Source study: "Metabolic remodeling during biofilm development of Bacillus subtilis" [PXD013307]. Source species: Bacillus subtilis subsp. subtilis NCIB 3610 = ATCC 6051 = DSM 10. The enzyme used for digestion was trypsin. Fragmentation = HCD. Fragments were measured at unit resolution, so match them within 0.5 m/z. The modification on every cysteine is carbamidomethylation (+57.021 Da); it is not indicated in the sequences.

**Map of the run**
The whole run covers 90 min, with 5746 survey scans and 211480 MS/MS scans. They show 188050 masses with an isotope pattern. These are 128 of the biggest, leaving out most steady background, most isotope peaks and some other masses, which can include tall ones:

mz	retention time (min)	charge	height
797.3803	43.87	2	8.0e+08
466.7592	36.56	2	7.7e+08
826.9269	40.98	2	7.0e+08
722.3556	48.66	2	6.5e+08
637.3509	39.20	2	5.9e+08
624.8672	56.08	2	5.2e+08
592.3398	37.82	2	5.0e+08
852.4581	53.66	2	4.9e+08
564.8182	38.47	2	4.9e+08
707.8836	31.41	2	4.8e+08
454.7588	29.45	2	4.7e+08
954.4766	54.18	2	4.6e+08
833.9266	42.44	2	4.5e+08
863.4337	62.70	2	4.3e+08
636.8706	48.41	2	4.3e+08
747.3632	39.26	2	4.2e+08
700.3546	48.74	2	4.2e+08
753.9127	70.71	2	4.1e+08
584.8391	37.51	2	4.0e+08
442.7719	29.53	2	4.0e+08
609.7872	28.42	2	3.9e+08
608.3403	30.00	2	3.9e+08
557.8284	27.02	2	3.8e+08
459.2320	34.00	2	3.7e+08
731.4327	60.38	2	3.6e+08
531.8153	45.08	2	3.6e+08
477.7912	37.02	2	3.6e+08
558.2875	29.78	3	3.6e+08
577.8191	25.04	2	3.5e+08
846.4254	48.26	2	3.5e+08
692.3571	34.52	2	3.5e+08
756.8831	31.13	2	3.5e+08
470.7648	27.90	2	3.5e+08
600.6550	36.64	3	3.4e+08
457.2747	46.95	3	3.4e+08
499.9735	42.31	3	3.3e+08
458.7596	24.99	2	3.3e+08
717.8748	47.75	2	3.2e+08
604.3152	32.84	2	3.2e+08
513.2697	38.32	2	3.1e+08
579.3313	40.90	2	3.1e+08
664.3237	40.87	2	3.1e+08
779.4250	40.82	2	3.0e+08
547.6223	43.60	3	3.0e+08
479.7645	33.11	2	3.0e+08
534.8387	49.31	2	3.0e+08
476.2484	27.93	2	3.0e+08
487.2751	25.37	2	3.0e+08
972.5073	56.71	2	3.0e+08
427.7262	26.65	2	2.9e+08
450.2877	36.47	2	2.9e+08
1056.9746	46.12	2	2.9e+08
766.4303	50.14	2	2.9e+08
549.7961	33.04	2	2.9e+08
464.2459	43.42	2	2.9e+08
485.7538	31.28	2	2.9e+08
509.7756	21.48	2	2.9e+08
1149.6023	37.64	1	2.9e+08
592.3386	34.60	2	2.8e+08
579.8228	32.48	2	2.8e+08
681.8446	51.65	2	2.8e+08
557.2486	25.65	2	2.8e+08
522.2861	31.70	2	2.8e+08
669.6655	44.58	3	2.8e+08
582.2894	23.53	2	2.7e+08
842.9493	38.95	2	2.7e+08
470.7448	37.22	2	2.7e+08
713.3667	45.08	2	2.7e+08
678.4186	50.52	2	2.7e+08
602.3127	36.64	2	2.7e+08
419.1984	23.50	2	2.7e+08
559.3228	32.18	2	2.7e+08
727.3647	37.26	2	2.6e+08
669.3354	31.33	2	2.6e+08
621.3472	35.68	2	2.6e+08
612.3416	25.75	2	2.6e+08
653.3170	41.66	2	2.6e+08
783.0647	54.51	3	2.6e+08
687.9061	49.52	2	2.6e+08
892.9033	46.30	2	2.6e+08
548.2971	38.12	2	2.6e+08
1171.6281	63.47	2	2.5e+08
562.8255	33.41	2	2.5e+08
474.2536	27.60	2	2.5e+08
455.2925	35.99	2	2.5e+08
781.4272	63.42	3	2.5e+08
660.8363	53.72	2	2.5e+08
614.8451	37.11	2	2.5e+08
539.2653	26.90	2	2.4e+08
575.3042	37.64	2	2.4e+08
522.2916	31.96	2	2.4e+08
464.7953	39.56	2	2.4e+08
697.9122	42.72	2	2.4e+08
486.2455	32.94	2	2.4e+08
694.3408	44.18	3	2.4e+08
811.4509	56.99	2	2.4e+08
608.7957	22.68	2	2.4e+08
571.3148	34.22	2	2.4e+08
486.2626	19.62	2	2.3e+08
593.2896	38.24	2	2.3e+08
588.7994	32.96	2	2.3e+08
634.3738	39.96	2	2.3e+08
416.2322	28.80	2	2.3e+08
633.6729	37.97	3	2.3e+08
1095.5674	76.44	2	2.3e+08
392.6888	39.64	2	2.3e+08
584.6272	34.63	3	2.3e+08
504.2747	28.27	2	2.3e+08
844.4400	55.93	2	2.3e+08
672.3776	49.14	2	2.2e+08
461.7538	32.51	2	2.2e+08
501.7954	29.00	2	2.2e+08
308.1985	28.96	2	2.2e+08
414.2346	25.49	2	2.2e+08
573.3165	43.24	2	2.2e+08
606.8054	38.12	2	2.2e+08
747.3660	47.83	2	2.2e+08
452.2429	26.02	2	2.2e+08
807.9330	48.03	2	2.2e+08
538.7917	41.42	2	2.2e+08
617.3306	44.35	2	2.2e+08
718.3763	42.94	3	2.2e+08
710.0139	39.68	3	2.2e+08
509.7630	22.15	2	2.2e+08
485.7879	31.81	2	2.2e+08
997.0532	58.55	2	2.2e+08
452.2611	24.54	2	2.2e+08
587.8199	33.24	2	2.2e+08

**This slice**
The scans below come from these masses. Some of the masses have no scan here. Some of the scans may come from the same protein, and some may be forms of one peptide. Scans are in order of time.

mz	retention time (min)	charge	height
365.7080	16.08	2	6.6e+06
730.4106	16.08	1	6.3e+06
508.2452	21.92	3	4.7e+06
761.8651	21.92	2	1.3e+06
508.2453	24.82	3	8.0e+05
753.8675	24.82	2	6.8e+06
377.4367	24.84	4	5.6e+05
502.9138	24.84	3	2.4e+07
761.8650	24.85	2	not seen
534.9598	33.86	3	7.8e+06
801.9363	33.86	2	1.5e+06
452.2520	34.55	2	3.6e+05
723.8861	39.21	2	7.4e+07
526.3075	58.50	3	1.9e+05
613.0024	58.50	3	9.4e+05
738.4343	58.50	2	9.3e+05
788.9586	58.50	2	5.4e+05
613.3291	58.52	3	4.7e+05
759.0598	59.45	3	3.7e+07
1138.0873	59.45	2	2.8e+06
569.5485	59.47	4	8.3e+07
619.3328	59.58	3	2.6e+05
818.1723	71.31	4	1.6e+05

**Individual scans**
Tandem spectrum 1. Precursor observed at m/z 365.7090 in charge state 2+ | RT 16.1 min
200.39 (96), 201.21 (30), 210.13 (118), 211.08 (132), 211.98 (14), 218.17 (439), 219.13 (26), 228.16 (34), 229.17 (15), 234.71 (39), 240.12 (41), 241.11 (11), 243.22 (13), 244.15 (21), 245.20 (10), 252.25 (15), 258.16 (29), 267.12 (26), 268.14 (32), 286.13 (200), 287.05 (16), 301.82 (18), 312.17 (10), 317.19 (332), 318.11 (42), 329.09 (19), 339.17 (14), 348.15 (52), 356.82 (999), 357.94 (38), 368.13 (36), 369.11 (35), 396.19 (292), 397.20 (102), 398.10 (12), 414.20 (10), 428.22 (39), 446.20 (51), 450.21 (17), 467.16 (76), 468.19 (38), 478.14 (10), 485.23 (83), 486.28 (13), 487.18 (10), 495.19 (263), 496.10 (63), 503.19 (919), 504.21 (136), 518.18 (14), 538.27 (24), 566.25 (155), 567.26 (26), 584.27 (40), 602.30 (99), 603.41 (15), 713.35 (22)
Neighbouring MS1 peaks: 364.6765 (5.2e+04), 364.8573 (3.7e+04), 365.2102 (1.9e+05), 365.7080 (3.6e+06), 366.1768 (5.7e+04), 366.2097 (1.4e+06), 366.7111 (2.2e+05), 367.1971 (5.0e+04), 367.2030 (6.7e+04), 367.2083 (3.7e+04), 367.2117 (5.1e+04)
Peak annotations: 218.17 y2, 317.19 y3, 446.20 y4, 503.19 y5, 602.30 y6, 228.16 b2, 428.22 y4-18, 210.13 b2-18, 211.08 b2-17, 267.12 b3-18, 268.14 b3-17, 396.19 b4-18, 495.19 b5-18, 566.25 b6-18, 485.23 y5-18 or a5, 356.82 p-18^2, 397.20 b4-18 iso1, 496.10 b5-18 iso1, 504.21 y5 iso1, 603.41 y6 iso1
Suggested sequence: QVGEVAK (99%)
Source protein: Chaperone protein DnaK (dnaK, P17820)

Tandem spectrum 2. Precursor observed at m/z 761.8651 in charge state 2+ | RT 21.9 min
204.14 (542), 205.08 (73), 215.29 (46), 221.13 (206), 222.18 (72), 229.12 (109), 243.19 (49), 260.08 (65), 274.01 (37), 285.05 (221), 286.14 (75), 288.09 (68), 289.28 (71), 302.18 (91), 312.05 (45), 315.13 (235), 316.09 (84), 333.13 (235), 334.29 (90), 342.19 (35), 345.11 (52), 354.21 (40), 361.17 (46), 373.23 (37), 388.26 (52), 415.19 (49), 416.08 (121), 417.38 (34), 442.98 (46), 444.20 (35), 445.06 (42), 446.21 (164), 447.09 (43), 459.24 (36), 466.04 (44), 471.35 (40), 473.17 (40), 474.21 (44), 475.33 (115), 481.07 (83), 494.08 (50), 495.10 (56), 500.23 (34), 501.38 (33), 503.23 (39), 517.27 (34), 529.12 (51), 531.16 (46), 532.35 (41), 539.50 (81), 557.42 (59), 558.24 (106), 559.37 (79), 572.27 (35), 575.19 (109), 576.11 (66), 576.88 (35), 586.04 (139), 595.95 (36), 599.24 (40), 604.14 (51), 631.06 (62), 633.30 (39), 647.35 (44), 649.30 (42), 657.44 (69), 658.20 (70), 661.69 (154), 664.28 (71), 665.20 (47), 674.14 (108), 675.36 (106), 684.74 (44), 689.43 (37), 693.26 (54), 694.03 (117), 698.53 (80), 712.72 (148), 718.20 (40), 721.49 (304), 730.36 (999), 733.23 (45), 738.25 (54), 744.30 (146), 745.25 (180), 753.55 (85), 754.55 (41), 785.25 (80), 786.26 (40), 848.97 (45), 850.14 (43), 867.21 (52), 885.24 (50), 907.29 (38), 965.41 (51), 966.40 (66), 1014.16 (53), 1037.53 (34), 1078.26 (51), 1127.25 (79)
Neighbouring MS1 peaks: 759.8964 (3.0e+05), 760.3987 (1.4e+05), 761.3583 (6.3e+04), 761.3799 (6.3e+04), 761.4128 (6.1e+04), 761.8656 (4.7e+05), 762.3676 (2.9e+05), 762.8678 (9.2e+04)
Peak annotations: 204.14 y2, 333.13 y3, 446.21 y4, 575.19 y5, 674.14 y6, 965.41 y8, 285.05 b2, 342.19 b3, 442.98 b4, 558.24 b5, 721.49 b6, 315.13 y3-18, 415.19 a4, 447.09 y4 iso1
Suggested sequence: HM(ox)GTDYKVEIEGK (99%)
Source protein: Chaperone protein DnaK (dnaK, P17820)

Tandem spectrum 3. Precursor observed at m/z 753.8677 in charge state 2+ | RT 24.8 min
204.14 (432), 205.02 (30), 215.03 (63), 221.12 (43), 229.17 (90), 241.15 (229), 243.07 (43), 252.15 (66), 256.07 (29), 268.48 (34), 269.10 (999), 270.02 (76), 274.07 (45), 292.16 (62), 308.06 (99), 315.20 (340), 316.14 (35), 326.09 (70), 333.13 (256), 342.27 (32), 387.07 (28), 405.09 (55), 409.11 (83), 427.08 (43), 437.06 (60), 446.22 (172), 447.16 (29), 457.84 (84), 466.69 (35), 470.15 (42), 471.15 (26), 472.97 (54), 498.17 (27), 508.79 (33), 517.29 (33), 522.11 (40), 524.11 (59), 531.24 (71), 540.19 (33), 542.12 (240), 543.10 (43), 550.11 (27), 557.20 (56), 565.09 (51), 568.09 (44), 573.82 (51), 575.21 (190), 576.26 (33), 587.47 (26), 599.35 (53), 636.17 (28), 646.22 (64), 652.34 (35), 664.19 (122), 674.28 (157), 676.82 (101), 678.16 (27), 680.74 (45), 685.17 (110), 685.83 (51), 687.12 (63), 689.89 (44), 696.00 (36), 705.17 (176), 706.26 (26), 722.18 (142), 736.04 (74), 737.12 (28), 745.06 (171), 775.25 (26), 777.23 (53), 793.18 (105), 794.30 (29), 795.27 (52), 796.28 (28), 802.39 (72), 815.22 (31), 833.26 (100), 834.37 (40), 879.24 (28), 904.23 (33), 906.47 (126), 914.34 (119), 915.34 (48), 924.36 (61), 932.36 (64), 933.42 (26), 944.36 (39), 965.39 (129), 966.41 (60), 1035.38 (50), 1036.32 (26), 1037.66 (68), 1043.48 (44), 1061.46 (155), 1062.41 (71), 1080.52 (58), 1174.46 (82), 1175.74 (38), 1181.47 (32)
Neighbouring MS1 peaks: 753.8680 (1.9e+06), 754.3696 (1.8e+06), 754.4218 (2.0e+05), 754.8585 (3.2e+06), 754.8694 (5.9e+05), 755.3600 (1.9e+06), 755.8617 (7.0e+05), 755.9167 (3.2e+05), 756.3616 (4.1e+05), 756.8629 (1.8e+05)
Compared with scan 2, this peptide measures about 15.99 Da lighter. Shared peaks include that scan's y2, y3, y4, y5, y6 and y8. Moved by the same mass: scan 2's b2 to 269.10, b3 to 326.09, b4 to 427.08, b5 to 542.12, b6 to 705.17.
Peak annotations: 204.14 y2, 333.13 y3, 446.22 y4, 575.21 y5, 674.28 y6, 802.39 y7, 965.39 y8, 1080.52 y9, 1181.47 y10, 685.17 y12^2, 269.10 b2, 326.09 b3, 427.08 b4, 542.12 b5, 705.17 b6, 833.26 b7, 932.36 b8, 1061.46 b9, 1174.46 b10, 557.20 y5-18, 308.06 b3-18, 409.11 b4-18, 524.11 b5-18, 687.12 b6-18, 815.22 b7-18, 914.34 b8-18, 1043.48 b9-18, 241.15 a2, 745.06 p-18^2, 447.16 y4 iso1, 543.10 b5 iso1, 576.26 y5 iso1, 706.26 b6 iso1, 834.37 b7 iso1, 933.42 b8 iso1, 966.41 y8 iso1
Suggested sequence: HMGTDYKVEIEGK (99%)
Source protein: Chaperone protein DnaK (dnaK, P17820)

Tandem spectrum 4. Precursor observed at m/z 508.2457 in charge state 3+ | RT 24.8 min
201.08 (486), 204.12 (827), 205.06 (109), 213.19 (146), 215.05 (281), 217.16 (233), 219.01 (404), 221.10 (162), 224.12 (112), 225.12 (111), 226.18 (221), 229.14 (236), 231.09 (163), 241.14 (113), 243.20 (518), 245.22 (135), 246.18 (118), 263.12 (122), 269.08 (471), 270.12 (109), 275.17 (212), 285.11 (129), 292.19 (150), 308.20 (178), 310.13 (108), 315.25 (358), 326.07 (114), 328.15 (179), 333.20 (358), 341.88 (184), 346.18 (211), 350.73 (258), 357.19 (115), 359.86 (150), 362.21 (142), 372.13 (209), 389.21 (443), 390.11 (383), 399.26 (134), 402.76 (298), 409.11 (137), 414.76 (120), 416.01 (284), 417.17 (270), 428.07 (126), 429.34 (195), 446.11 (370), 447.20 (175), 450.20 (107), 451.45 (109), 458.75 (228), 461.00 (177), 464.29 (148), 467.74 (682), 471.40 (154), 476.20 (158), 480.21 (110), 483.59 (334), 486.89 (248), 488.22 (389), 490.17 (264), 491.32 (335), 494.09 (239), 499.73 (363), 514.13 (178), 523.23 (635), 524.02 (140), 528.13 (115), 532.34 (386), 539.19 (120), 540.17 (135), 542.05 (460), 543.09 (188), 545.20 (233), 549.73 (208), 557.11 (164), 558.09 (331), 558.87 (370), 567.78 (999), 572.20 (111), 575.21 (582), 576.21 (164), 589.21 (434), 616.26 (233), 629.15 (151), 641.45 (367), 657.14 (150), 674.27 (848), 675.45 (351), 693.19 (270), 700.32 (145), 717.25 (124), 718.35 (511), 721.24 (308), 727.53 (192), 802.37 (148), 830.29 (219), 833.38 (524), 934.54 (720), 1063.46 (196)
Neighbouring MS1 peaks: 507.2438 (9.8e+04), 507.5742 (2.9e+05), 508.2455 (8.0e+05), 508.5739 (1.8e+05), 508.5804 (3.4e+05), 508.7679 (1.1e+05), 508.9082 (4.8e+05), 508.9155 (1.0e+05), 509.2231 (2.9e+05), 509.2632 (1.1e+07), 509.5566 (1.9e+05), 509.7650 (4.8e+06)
The same neutral mass as scan 2, at another charge, but 3 min later. Recurring here: scan 2's b2, b5, b6, y2, y3, y4, y5 and y6.
Peak annotations: 204.12 y2, 333.20 y3, 446.11 y4, 575.21 y5, 674.27 y6, 802.37 y7, 483.59 y8^2, 285.11 b2, 558.09 b5, 721.24 b6, 539.19 b9^2, 576.21 y5 iso1, 675.45 y6 iso1
Suggested sequence: HM(ox)GTDYKVEIEGK (99%)
Source protein: Chaperone protein DnaK (dnaK, P17820)

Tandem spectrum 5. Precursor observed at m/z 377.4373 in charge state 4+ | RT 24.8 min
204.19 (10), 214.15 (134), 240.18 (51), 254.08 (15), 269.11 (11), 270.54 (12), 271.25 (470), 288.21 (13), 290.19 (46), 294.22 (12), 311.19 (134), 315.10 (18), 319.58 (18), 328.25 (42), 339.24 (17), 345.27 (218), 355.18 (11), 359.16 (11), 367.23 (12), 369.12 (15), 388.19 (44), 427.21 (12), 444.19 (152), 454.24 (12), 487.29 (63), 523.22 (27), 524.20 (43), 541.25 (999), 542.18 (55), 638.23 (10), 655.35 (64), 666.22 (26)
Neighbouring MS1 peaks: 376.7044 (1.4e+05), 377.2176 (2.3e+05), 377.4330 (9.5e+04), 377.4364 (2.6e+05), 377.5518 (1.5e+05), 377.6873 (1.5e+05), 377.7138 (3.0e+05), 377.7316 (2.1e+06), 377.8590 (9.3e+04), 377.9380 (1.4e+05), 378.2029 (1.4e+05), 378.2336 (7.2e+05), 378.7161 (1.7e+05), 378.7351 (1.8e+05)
Peak annotations: 541.25 y9^2, 214.15 b4^2, 524.20 b5-18
Suggested sequence: HMGTDYKVEIEGK (98%)
Source protein: Chaperone protein DnaK (dnaK, P17820)

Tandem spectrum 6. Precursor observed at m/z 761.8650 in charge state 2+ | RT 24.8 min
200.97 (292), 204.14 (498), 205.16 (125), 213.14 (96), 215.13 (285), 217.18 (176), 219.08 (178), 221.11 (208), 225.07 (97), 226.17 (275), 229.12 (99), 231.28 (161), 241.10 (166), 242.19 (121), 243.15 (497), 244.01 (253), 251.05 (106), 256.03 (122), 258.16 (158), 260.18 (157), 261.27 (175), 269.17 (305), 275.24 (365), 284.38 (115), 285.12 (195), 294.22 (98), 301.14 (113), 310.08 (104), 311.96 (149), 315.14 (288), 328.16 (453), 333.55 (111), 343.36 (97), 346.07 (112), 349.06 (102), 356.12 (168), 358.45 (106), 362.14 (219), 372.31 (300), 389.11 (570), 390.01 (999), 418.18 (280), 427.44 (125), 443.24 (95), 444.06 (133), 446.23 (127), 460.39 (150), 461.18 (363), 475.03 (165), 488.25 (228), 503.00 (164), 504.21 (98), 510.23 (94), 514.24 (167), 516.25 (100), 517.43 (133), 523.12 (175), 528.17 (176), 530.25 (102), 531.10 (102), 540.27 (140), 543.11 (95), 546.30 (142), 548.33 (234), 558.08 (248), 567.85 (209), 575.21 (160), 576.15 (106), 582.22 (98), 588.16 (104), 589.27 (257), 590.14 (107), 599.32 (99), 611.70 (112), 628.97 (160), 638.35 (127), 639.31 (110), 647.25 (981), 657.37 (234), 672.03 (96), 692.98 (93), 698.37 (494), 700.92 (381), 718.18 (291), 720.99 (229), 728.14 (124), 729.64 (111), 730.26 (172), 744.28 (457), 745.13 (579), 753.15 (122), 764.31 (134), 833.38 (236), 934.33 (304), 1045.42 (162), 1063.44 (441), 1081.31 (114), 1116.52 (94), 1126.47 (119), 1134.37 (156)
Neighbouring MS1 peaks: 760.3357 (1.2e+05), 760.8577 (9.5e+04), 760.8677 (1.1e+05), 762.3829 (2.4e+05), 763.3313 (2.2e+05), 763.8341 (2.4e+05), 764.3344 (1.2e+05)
Same neutral mass as scan 4, in a different charge state and at about the same time. Recurring here: scan 4's b2, b5, y2, y4 and y5.
Peak annotations: 204.14 y2, 446.23 y4, 575.21 y5, 285.12 b2, 443.24 b4, 558.08 b5, 540.27 b5-18, 530.25 a5, 753.15 p-18^2
Suggested sequence: HM(ox)GTDYKVEIEGK (75%)
Source protein: Chaperone protein DnaK (dnaK, P17820), if the peptide is right

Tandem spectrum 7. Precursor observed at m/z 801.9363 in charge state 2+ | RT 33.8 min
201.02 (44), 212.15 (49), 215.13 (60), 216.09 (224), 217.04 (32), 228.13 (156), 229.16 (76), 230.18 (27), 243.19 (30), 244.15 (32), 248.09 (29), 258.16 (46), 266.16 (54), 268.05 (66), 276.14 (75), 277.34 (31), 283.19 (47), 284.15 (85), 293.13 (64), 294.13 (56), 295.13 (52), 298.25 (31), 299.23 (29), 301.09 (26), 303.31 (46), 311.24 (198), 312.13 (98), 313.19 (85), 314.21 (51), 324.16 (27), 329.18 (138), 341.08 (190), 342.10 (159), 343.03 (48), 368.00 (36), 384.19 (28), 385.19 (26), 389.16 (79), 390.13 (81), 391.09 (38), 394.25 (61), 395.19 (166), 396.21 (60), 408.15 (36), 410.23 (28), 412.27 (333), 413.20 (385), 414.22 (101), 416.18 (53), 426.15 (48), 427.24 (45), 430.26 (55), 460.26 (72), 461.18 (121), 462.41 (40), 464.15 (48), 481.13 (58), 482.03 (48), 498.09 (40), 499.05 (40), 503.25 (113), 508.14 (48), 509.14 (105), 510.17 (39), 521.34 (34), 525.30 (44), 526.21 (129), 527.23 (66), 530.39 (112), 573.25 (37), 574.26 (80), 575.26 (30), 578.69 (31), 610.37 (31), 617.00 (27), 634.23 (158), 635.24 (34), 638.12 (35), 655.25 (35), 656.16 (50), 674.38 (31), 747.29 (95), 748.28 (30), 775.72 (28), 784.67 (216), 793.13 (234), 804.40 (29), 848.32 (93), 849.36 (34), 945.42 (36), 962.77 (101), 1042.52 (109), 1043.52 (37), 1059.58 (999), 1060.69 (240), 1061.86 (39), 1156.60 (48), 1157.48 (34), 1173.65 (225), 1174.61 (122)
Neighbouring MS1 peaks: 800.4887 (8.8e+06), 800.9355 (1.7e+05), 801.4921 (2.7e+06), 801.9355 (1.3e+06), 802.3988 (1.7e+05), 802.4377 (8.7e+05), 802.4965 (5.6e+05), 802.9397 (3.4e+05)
Peak annotations: 303.31 y2, 503.25 y4, 634.23 y5, 1059.58 y9, 530.39 y9^2, 1173.65 y10, 216.09 b2, 329.18 b3, 430.26 b4, 1042.52 y9-17, 1156.60 y10-17, 311.24 b3-18, 412.27 b4-18, 413.20 b4-17, 526.21 b5-18, 301.09 a3, 793.13 p-18^2, 414.22 b4-17 iso1, 635.24 y5 iso1, 1043.52 y9-17 iso1, 1060.69 y9 iso1, 1157.48 y10-17 iso1, 1174.61 y10 iso1
Suggested sequence: QSITNPNTIMSIKR (99%)
Source protein: Chaperone protein DnaK (dnaK, P17820)

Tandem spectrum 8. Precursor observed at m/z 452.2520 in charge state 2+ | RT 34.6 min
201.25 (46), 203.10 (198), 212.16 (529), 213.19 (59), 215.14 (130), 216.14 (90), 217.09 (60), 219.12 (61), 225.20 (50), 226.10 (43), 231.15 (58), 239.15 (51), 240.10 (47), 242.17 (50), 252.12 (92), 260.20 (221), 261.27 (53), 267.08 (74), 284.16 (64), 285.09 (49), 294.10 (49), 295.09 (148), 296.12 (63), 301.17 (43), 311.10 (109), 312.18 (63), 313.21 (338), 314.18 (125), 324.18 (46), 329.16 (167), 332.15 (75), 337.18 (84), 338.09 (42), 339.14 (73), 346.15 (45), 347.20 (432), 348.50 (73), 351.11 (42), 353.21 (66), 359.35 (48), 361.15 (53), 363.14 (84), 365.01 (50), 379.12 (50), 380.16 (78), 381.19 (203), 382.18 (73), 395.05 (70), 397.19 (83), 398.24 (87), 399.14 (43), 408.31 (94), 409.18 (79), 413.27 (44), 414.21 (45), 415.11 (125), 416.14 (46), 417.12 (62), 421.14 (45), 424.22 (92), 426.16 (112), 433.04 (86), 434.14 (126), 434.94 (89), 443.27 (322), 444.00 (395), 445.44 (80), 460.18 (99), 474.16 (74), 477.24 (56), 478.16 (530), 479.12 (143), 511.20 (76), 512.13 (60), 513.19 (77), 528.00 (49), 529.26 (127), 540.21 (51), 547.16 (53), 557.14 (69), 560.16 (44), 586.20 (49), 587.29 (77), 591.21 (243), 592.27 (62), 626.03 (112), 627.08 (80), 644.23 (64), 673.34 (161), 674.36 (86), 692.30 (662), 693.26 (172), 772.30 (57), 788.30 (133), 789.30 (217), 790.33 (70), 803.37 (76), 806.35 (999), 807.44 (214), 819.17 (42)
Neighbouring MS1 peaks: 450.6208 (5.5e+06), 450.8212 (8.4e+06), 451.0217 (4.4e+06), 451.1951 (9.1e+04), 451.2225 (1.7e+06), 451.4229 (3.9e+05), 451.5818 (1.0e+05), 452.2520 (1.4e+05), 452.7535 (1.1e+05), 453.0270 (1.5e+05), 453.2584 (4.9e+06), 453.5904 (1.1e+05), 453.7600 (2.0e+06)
Peak annotations: 260.20 y2, 347.20 y3, 478.16 y4, 591.21 y5, 692.30 y6, 806.35 y7, 212.16 b2, 313.21 b3, 426.16 b4, 557.14 b5, 644.23 b6, 329.16 y3-18, 460.18 y4-18, 295.09 b3-18, 408.31 b4-18, 540.21 b5-17, 443.27 p-18^2, 444.00 p-17^2, 479.12 y4 iso1, 592.27 y5 iso1, 693.26 y6 iso1, 807.44 y7 iso1
Suggested sequence: PNTIMSIK (99%)
Source protein: Chaperone protein DnaK (dnaK, P17820)

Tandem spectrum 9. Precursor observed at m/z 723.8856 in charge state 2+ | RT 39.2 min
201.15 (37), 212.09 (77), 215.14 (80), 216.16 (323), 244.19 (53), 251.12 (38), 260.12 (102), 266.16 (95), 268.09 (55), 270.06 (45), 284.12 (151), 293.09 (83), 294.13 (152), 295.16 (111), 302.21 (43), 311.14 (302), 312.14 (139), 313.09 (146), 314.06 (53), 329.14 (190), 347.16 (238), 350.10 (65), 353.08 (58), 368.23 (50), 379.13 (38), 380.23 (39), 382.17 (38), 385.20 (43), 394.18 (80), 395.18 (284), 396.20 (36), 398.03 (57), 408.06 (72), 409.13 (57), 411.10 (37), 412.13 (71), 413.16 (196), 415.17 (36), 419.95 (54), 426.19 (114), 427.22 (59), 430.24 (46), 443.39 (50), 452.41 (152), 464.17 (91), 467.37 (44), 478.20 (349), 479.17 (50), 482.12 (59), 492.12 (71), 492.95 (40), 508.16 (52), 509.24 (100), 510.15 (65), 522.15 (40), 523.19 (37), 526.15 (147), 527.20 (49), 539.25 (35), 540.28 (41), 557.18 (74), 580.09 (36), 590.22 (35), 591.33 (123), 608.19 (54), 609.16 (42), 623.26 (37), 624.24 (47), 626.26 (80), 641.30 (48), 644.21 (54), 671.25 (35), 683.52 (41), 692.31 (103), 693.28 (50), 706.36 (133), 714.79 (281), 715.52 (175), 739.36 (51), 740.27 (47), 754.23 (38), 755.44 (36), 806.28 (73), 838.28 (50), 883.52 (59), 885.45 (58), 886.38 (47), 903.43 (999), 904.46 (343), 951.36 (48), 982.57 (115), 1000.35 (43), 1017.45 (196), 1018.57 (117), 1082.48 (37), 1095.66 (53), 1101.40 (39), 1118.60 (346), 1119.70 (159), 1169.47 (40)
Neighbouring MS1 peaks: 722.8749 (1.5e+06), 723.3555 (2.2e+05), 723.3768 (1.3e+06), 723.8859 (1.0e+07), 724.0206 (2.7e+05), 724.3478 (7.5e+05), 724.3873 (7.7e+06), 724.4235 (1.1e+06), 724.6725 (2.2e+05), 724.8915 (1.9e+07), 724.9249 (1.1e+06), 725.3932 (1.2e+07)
Against scan 7, the neutral mass is about 156.10 Da lighter. The peaks in common include scan 7's b2, b3 and b4. Moved by the same mass, divided by the ion's charge: that scan's y4 to 347.16 (y3 here), y5 to 478.20 (y4 here), y9 to 903.43 (y8 here), y9^2 to 452.41 (y8^2 here), y10 to 1017.45 (y9 here).
Peak annotations: 260.12 y2, 347.16 y3, 478.20 y4, 591.33 y5, 692.31 y6, 903.43 y8, 452.41 y8^2, 1017.45 y9, 509.24 y9^2, 1118.60 y10, 216.16 b2, 329.14 b3, 430.24 b4, 641.30 b6, 885.45 y8-18, 311.14 b3-18, 412.13 b4-18, 413.16 b4-17, 526.15 b5-18, 623.26 b6-18, 624.24 b6-17, 838.28 b8-18, 951.36 b9-18, 1082.48 b10-18, 1169.47 b11-18, 714.79 p-18^2, 479.17 y4 iso1, 693.28 y6 iso1, 904.46 y8 iso1, 1018.57 y9 iso1, 1119.70 y10 iso1
Suggested sequence: QSITNPNTIMSIK (99%)
Source protein: Chaperone protein DnaK (dnaK, P17820)

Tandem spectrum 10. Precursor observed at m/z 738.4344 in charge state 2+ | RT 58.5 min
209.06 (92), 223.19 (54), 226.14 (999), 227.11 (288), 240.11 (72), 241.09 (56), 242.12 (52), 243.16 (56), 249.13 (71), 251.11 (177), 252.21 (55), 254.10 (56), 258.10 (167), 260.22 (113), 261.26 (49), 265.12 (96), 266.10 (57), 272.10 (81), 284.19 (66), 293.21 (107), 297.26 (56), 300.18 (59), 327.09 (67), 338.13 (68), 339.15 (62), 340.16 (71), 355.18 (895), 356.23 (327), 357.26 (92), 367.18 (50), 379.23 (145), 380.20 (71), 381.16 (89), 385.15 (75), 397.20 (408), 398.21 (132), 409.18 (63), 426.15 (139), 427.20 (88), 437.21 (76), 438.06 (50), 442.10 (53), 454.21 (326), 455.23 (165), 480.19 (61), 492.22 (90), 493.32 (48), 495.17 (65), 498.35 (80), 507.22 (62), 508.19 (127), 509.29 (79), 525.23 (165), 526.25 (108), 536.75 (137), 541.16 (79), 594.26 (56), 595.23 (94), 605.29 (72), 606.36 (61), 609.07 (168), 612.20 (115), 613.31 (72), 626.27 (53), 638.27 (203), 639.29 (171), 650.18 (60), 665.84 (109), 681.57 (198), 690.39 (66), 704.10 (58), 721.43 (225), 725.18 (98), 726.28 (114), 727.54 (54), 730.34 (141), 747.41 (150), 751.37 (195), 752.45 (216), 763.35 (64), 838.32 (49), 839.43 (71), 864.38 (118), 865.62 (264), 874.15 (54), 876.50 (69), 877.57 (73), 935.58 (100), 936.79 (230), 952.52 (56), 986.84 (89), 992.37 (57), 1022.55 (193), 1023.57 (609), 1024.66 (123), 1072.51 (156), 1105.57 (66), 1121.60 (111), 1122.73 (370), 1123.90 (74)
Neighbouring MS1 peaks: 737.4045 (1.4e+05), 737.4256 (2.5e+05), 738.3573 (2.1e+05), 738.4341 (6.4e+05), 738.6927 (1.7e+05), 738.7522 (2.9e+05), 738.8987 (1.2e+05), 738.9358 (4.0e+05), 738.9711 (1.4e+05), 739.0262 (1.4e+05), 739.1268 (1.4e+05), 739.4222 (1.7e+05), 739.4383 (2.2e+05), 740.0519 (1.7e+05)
Peak annotations: 260.22 y2, 397.20 y3, 525.23 y4, 638.27 y5, 751.37 y6, 864.38 y7, 935.58 y8, 1022.55 y9, 1121.60 y10, 226.14 b2, 355.18 b3, 454.21 b4, 541.16 b5, 612.20 b6, 725.18 b7, 838.32 b8, 243.16 y2-17, 379.23 y3-18, 507.22 y4-18, 508.19 y4-17, 209.06 b2-17, 338.13 b3-17, 437.21 b4-17, 594.26 b6-18, 595.23 b6-17, 327.09 a3, 426.15 a4, 398.21 y3 iso1
Suggested sequence: PQEVSAIILQHLK (99%)
Source protein: Chaperone protein DnaK (dnaK, P17820)

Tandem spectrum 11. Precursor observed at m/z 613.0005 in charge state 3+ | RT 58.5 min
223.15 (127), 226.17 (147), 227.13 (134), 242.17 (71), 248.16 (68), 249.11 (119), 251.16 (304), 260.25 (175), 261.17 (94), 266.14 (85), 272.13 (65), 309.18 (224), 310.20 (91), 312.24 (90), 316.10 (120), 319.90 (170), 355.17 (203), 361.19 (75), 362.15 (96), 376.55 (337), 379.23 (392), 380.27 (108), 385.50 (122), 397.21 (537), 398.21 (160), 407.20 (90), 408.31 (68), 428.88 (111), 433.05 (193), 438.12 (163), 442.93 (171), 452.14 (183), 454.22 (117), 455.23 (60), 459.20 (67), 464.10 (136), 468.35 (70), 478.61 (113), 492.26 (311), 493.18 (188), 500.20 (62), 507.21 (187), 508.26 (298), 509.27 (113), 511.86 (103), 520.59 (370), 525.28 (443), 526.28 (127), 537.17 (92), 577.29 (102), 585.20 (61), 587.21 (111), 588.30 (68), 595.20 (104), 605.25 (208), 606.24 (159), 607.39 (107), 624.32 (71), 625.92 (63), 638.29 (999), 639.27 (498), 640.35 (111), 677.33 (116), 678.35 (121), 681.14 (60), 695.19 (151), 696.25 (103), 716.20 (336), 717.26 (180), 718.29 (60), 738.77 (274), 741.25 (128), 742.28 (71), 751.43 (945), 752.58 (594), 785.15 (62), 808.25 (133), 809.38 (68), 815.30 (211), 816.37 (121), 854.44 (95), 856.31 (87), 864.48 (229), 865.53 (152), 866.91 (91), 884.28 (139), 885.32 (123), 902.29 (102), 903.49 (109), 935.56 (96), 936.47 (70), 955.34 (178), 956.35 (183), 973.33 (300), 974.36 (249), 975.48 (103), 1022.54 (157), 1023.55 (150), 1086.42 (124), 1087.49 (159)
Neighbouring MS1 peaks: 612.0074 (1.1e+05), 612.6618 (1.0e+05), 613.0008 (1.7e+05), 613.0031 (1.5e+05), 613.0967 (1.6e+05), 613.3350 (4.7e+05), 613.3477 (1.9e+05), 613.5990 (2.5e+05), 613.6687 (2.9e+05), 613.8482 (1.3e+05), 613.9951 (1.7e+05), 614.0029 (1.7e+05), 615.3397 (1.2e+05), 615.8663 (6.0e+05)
Peak annotations: 260.25 y2, 397.21 y3, 525.28 y4, 638.29 y5, 751.43 y6, 864.48 y7, 935.56 y8, 468.35 y8^2, 1022.54 y9, 511.86 y9^2, 625.92 y11^2, 362.15 b3, 459.20 b4, 587.21 b5, 716.20 b6, 815.30 b7, 902.29 b8, 973.33 b9, 1086.42 b10, 242.17 y2-18, 379.23 y3-18, 507.21 y4-18, 508.26 y4-17, 884.28 b8-18, 955.34 b9-18, 380.27 y3-18 iso1, 398.21 y3 iso1, 509.27 y4-17 iso1, 526.28 y4 iso1, 639.27 y5 iso1, 717.26 b6 iso1, 752.58 y6 iso1, 816.37 b7 iso1, 865.53 y7 iso1, 936.47 y8 iso1
Suggested sequence: D(-h2o)YTPQEVSAIILQHLK (40%); DYT(-h2o)PQEVSAIILQHLK (35%); DYTPQE(-h2o)VSAIILQHLK (15%)
These differ only in where the modification sits.
Source protein: Chaperone protein DnaK (dnaK, P17820)

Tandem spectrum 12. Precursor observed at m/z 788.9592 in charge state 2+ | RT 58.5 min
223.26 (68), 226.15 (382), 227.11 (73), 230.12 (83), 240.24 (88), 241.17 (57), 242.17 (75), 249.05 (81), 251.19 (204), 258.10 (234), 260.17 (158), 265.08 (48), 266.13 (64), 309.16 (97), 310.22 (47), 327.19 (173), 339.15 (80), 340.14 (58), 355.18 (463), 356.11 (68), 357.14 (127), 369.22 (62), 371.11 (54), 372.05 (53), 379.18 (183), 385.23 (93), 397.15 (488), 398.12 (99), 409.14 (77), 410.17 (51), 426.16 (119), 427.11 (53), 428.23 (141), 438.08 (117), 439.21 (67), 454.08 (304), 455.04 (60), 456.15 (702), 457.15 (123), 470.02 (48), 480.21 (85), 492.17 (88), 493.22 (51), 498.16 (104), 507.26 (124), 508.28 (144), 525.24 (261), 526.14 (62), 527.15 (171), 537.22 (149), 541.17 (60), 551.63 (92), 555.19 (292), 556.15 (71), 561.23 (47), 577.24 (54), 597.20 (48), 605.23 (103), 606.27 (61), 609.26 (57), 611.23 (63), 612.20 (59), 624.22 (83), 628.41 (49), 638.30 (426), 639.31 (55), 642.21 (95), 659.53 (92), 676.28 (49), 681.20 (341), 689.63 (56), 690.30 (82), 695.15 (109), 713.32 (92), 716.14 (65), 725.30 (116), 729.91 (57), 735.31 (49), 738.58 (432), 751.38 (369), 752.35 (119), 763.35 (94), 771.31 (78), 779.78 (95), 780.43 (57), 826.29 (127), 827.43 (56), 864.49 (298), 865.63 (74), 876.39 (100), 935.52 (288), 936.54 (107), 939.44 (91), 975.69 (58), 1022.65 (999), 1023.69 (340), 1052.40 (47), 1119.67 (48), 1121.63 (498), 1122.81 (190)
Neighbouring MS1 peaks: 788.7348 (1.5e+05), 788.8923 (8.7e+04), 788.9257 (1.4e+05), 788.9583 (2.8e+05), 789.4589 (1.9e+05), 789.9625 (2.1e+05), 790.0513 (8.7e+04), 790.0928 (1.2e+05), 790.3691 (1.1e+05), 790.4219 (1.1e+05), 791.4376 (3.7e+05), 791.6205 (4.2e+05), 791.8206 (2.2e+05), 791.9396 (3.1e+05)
Compared with scan 10, this peptide measures about 101.05 Da heavier. The two peak together, so the shorter may have broken off the longer in the ion source. The peaks in common include that scan's y3, y4, y5, y6, y7, y8, y9 and y10. Moved by the same mass: that scan's b2 to 327.19 (b3 here), b3 to 456.15 (b4 here), b4 to 555.19 (b5 here), b5 to 642.21 (b6 here), b6 to 713.32 (b7 here).
Peak annotations: 260.17 y2, 397.15 y3, 525.24 y4, 638.30 y5, 751.38 y6, 864.49 y7, 935.52 y8, 1022.65 y9, 1121.63 y10, 738.58 y13^2, 327.19 b3, 456.15 b4, 555.19 b5, 642.21 b6, 713.32 b7, 826.29 b8, 939.44 b9, 242.17 y2-18, 379.18 y3-18, 507.26 y4-18, 309.16 b3-18, 438.08 b4-18, 537.22 b5-18, 624.22 b6-18, 428.23 a4, 527.15 a5, 779.78 p-18^2, 398.12 y3 iso1, 457.15 b4 iso1, 526.14 y4 iso1, 556.15 b5 iso1, 639.31 y5 iso1, 752.35 y6 iso1, 827.43 b8 iso1, 865.63 y7 iso1, 936.54 y8 iso1, 1023.69 y9 iso1, 1122.81 y10 iso1
Suggested sequence: TPQEVSAIILQHLK (99%)
Source protein: Chaperone protein DnaK (dnaK, P17820)

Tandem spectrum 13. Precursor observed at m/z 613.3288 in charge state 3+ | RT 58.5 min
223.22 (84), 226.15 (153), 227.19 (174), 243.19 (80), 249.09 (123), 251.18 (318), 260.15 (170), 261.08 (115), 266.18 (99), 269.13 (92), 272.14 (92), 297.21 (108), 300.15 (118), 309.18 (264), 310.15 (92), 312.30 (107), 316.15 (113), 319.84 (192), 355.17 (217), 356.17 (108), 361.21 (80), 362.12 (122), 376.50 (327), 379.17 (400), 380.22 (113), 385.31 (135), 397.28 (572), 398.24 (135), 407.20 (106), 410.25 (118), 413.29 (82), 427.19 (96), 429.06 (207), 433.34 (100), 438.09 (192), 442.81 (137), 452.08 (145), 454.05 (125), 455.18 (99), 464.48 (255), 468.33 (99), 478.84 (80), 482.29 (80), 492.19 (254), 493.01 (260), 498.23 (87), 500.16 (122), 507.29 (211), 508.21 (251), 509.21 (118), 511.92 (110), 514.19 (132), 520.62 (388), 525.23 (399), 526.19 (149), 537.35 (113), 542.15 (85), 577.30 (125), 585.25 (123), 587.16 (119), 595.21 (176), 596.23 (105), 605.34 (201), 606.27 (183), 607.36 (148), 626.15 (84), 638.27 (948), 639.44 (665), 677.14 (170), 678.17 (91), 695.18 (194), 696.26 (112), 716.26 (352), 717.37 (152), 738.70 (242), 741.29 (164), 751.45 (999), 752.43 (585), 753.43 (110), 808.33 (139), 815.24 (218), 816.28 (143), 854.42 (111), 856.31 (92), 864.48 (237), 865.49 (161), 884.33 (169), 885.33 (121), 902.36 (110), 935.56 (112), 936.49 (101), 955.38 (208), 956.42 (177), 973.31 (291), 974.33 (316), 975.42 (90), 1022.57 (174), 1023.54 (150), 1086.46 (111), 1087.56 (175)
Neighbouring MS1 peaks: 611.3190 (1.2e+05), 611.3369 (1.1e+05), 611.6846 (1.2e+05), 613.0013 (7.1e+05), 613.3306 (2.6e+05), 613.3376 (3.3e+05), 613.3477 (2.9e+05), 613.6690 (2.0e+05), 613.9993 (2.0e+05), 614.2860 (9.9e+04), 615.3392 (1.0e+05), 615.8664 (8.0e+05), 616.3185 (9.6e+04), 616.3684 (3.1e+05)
Peak annotations: 260.15 y2, 397.28 y3, 520.62 y14^3, 362.12 b3, 587.16 b5, 716.26 b6, 815.24 b7, 902.36 b8, 973.31 b9, 1086.46 b10, 243.19 y2-17, 379.17 y3-18, 251.18 a2, 380.22 y3-18 iso1, 398.24 y3 iso1, 717.37 b6 iso1, 816.28 b7 iso1
Suggested sequence: DYT(-h2o)PQEVSAIILEHLK (40%); D(-h2o)YTPQEVSAIILEHLK (40%)
These differ only in where the modification sits.
Source protein: Chaperone protein DnaK (dnaK, P17820) (or a close relative)

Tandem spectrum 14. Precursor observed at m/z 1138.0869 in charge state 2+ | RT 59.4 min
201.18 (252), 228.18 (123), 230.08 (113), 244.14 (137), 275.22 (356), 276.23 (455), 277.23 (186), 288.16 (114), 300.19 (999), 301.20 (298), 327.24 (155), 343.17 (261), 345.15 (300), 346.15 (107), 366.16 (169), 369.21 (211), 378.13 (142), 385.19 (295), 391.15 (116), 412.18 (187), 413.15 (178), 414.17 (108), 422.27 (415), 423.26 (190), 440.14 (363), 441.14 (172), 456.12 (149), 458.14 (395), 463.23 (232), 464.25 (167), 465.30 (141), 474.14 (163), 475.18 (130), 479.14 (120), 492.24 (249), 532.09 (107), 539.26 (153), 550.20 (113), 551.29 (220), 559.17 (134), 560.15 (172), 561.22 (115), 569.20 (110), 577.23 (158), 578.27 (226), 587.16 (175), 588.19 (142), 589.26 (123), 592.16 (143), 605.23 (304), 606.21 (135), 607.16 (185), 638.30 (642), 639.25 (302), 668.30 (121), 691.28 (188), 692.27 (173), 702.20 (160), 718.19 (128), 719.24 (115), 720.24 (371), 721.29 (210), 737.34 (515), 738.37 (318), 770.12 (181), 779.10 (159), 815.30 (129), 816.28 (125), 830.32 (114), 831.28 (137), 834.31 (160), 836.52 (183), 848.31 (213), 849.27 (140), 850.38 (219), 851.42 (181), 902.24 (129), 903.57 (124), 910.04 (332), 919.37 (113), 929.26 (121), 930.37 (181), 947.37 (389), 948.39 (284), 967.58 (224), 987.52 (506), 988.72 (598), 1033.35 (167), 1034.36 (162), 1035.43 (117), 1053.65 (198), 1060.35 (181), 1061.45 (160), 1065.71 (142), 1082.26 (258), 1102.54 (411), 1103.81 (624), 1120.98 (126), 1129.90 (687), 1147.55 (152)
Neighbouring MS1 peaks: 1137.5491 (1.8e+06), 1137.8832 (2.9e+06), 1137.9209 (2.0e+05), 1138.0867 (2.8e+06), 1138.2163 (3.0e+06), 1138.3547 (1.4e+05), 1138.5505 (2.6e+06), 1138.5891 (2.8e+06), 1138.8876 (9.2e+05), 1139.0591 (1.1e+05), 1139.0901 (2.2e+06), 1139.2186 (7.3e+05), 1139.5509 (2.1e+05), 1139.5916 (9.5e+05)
Peak annotations: 275.22 y2, 422.27 y3, 551.29 y4, 638.30 y5, 737.34 y6, 850.38 y7, 987.52 y8, 1102.54 y9, 228.18 b3, 343.17 b4, 458.14 b5, 605.23 b6, 720.24 b7, 848.31 b8, 947.37 b9, 440.14 b5-18, 587.16 b6-18, 702.20 b7-18, 830.32 b8-18, 831.28 b8-17, 930.37 b9-17, 577.23 a6, 919.37 a9, 606.21 b6 iso1, 639.25 y5 iso1, 721.29 b7 iso1, 738.37 y6 iso1, 849.27 b8 iso1, 948.39 b9 iso1
Suggested sequence: LGGDDFDQVIIDHLVSEFKK (99%)
Source protein: Chaperone protein DnaK (dnaK, P17820)

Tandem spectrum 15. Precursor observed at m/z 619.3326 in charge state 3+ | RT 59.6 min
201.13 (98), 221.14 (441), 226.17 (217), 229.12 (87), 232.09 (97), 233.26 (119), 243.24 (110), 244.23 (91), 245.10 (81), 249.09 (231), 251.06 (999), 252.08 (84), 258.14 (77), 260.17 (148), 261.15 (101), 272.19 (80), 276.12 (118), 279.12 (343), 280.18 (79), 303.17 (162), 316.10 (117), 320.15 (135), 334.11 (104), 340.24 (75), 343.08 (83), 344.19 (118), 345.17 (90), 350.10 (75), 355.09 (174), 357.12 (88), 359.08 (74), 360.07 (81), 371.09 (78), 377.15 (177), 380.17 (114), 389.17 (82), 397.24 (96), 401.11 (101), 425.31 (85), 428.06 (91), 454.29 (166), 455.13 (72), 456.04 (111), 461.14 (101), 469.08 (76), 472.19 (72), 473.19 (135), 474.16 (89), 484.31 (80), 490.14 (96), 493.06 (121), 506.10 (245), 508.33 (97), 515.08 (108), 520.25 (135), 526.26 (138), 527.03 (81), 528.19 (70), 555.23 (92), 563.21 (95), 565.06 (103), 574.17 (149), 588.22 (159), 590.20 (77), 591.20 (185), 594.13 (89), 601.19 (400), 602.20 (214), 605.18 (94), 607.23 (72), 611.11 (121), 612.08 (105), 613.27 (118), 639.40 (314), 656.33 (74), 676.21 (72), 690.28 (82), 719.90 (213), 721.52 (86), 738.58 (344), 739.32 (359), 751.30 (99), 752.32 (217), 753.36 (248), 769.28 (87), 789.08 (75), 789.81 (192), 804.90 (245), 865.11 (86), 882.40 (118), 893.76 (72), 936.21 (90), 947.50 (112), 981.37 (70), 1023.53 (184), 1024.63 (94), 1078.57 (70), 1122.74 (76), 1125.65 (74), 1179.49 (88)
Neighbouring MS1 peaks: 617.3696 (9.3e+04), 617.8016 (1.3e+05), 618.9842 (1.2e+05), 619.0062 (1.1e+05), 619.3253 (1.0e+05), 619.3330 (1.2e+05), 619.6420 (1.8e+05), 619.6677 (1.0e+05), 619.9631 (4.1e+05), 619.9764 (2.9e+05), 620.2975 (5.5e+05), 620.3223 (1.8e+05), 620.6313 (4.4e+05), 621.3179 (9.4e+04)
Peak annotations: 260.17 y2, 397.24 y3, 526.26 y4, 639.40 y5, 752.32 y6, 469.08 y8^2, 1023.53 y9, 1122.74 y10, 739.32 y13^2, 279.12 b2, 380.17 b3, 605.18 b5, 588.22 b5-17, 721.52 b13-18^2, 251.06 a2, 1024.63 y9 iso1
Suggested sequence: DYTPQEVSAIILEHLK (99%)
Source protein: Chaperone protein DnaK (dnaK, P17820) (or a close relative)

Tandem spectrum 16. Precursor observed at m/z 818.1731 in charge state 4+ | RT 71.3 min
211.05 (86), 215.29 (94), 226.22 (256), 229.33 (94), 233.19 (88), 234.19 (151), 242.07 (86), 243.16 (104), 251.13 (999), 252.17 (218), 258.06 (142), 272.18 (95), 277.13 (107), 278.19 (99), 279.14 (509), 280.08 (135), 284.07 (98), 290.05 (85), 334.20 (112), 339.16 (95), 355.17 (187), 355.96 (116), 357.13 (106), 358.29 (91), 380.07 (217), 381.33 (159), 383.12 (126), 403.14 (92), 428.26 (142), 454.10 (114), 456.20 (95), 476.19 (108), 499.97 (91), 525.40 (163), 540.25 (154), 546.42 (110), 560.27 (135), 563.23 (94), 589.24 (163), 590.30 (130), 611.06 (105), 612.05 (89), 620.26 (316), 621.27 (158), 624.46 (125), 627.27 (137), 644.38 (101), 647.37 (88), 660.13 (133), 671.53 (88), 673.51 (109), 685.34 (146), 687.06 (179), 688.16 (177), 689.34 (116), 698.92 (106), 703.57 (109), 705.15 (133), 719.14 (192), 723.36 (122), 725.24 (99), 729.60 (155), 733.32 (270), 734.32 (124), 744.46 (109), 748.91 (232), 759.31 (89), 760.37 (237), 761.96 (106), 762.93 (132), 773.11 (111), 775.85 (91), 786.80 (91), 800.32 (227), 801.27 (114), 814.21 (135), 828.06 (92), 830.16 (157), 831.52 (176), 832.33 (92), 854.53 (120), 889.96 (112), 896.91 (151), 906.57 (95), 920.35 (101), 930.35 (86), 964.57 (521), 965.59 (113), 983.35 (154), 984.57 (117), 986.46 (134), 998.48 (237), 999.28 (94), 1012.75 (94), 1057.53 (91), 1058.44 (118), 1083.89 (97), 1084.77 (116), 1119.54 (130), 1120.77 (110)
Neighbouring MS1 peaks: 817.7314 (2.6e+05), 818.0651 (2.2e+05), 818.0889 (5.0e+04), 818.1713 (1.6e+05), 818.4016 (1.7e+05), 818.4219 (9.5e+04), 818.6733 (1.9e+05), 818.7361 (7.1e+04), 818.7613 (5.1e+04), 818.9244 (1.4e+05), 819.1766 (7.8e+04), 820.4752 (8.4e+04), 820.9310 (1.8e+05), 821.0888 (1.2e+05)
Peak annotations: 563.23 y5, 620.26 y6, 733.32 y7, 983.35 y9, 906.57 y16^2, 964.57 y26^3, 279.14 b2, 380.07 b3, 920.35 b8, 251.13 a2, 621.27 y6 iso1
Suggested sequence: DYTPQEVSAIILQHLKSYAESYLGETVSK (99%)
Source protein: Chaperone protein DnaK (dnaK, P17820)

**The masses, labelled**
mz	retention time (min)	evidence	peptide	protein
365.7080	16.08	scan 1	QVGEVAK	dnaK
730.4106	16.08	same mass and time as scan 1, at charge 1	QVGEVAK	dnaK
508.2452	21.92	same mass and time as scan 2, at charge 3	HM(ox)GTDYKVEIEGK	dnaK
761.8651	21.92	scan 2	HM(ox)GTDYKVEIEGK	dnaK
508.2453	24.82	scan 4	HM(ox)GTDYKVEIEGK	dnaK
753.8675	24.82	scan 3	HMGTDYKVEIEGK	dnaK
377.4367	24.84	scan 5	HMGTDYKVEIEGK	dnaK
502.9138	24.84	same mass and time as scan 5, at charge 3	HMGTDYKVEIEGK	dnaK
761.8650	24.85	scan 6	HM(ox)GTDYKVEIEGK (uncertain)	dnaK, if the peptide is right
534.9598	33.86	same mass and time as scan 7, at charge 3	QSITNPNTIMSIKR	dnaK
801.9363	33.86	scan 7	QSITNPNTIMSIKR	dnaK
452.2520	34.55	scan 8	PNTIMSIK	dnaK
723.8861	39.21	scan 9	QSITNPNTIMSIK	dnaK
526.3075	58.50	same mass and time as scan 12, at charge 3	TPQEVSAIILQHLK	dnaK
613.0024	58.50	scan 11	D(-h2o)YTPQEVSAIILQHLK (site uncertain)	dnaK
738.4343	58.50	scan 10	PQEVSAIILQHLK	dnaK
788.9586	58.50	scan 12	TPQEVSAIILQHLK	dnaK
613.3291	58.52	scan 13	DYT(-h2o)PQEVSAIILEHLK (site uncertain)	dnaK (or a close relative)
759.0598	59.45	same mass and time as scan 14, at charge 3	LGGDDFDQVIIDHLVSEFKK	dnaK
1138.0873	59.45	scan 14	LGGDDFDQVIIDHLVSEFKK	dnaK
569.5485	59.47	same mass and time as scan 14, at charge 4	LGGDDFDQVIIDHLVSEFKK	dnaK
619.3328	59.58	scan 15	DYTPQEVSAIILEHLK	dnaK (or a close relative)
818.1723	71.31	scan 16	DYTPQEVSAIILQHLKSYAESYLGETVSK	dnaK

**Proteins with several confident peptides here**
- Scans 1, 2, 3, 4, 5, 7, 8, 9, 10, 11, 12, 13, 14, 15 and 16: 11 peptides of Chaperone protein DnaK (dnaK, P17820). These scans cover residues 48-54, 56-111 and 197-216 of its 611 residues. 1 of the peptides could also come from a close relative. Scan 6 may belong here too.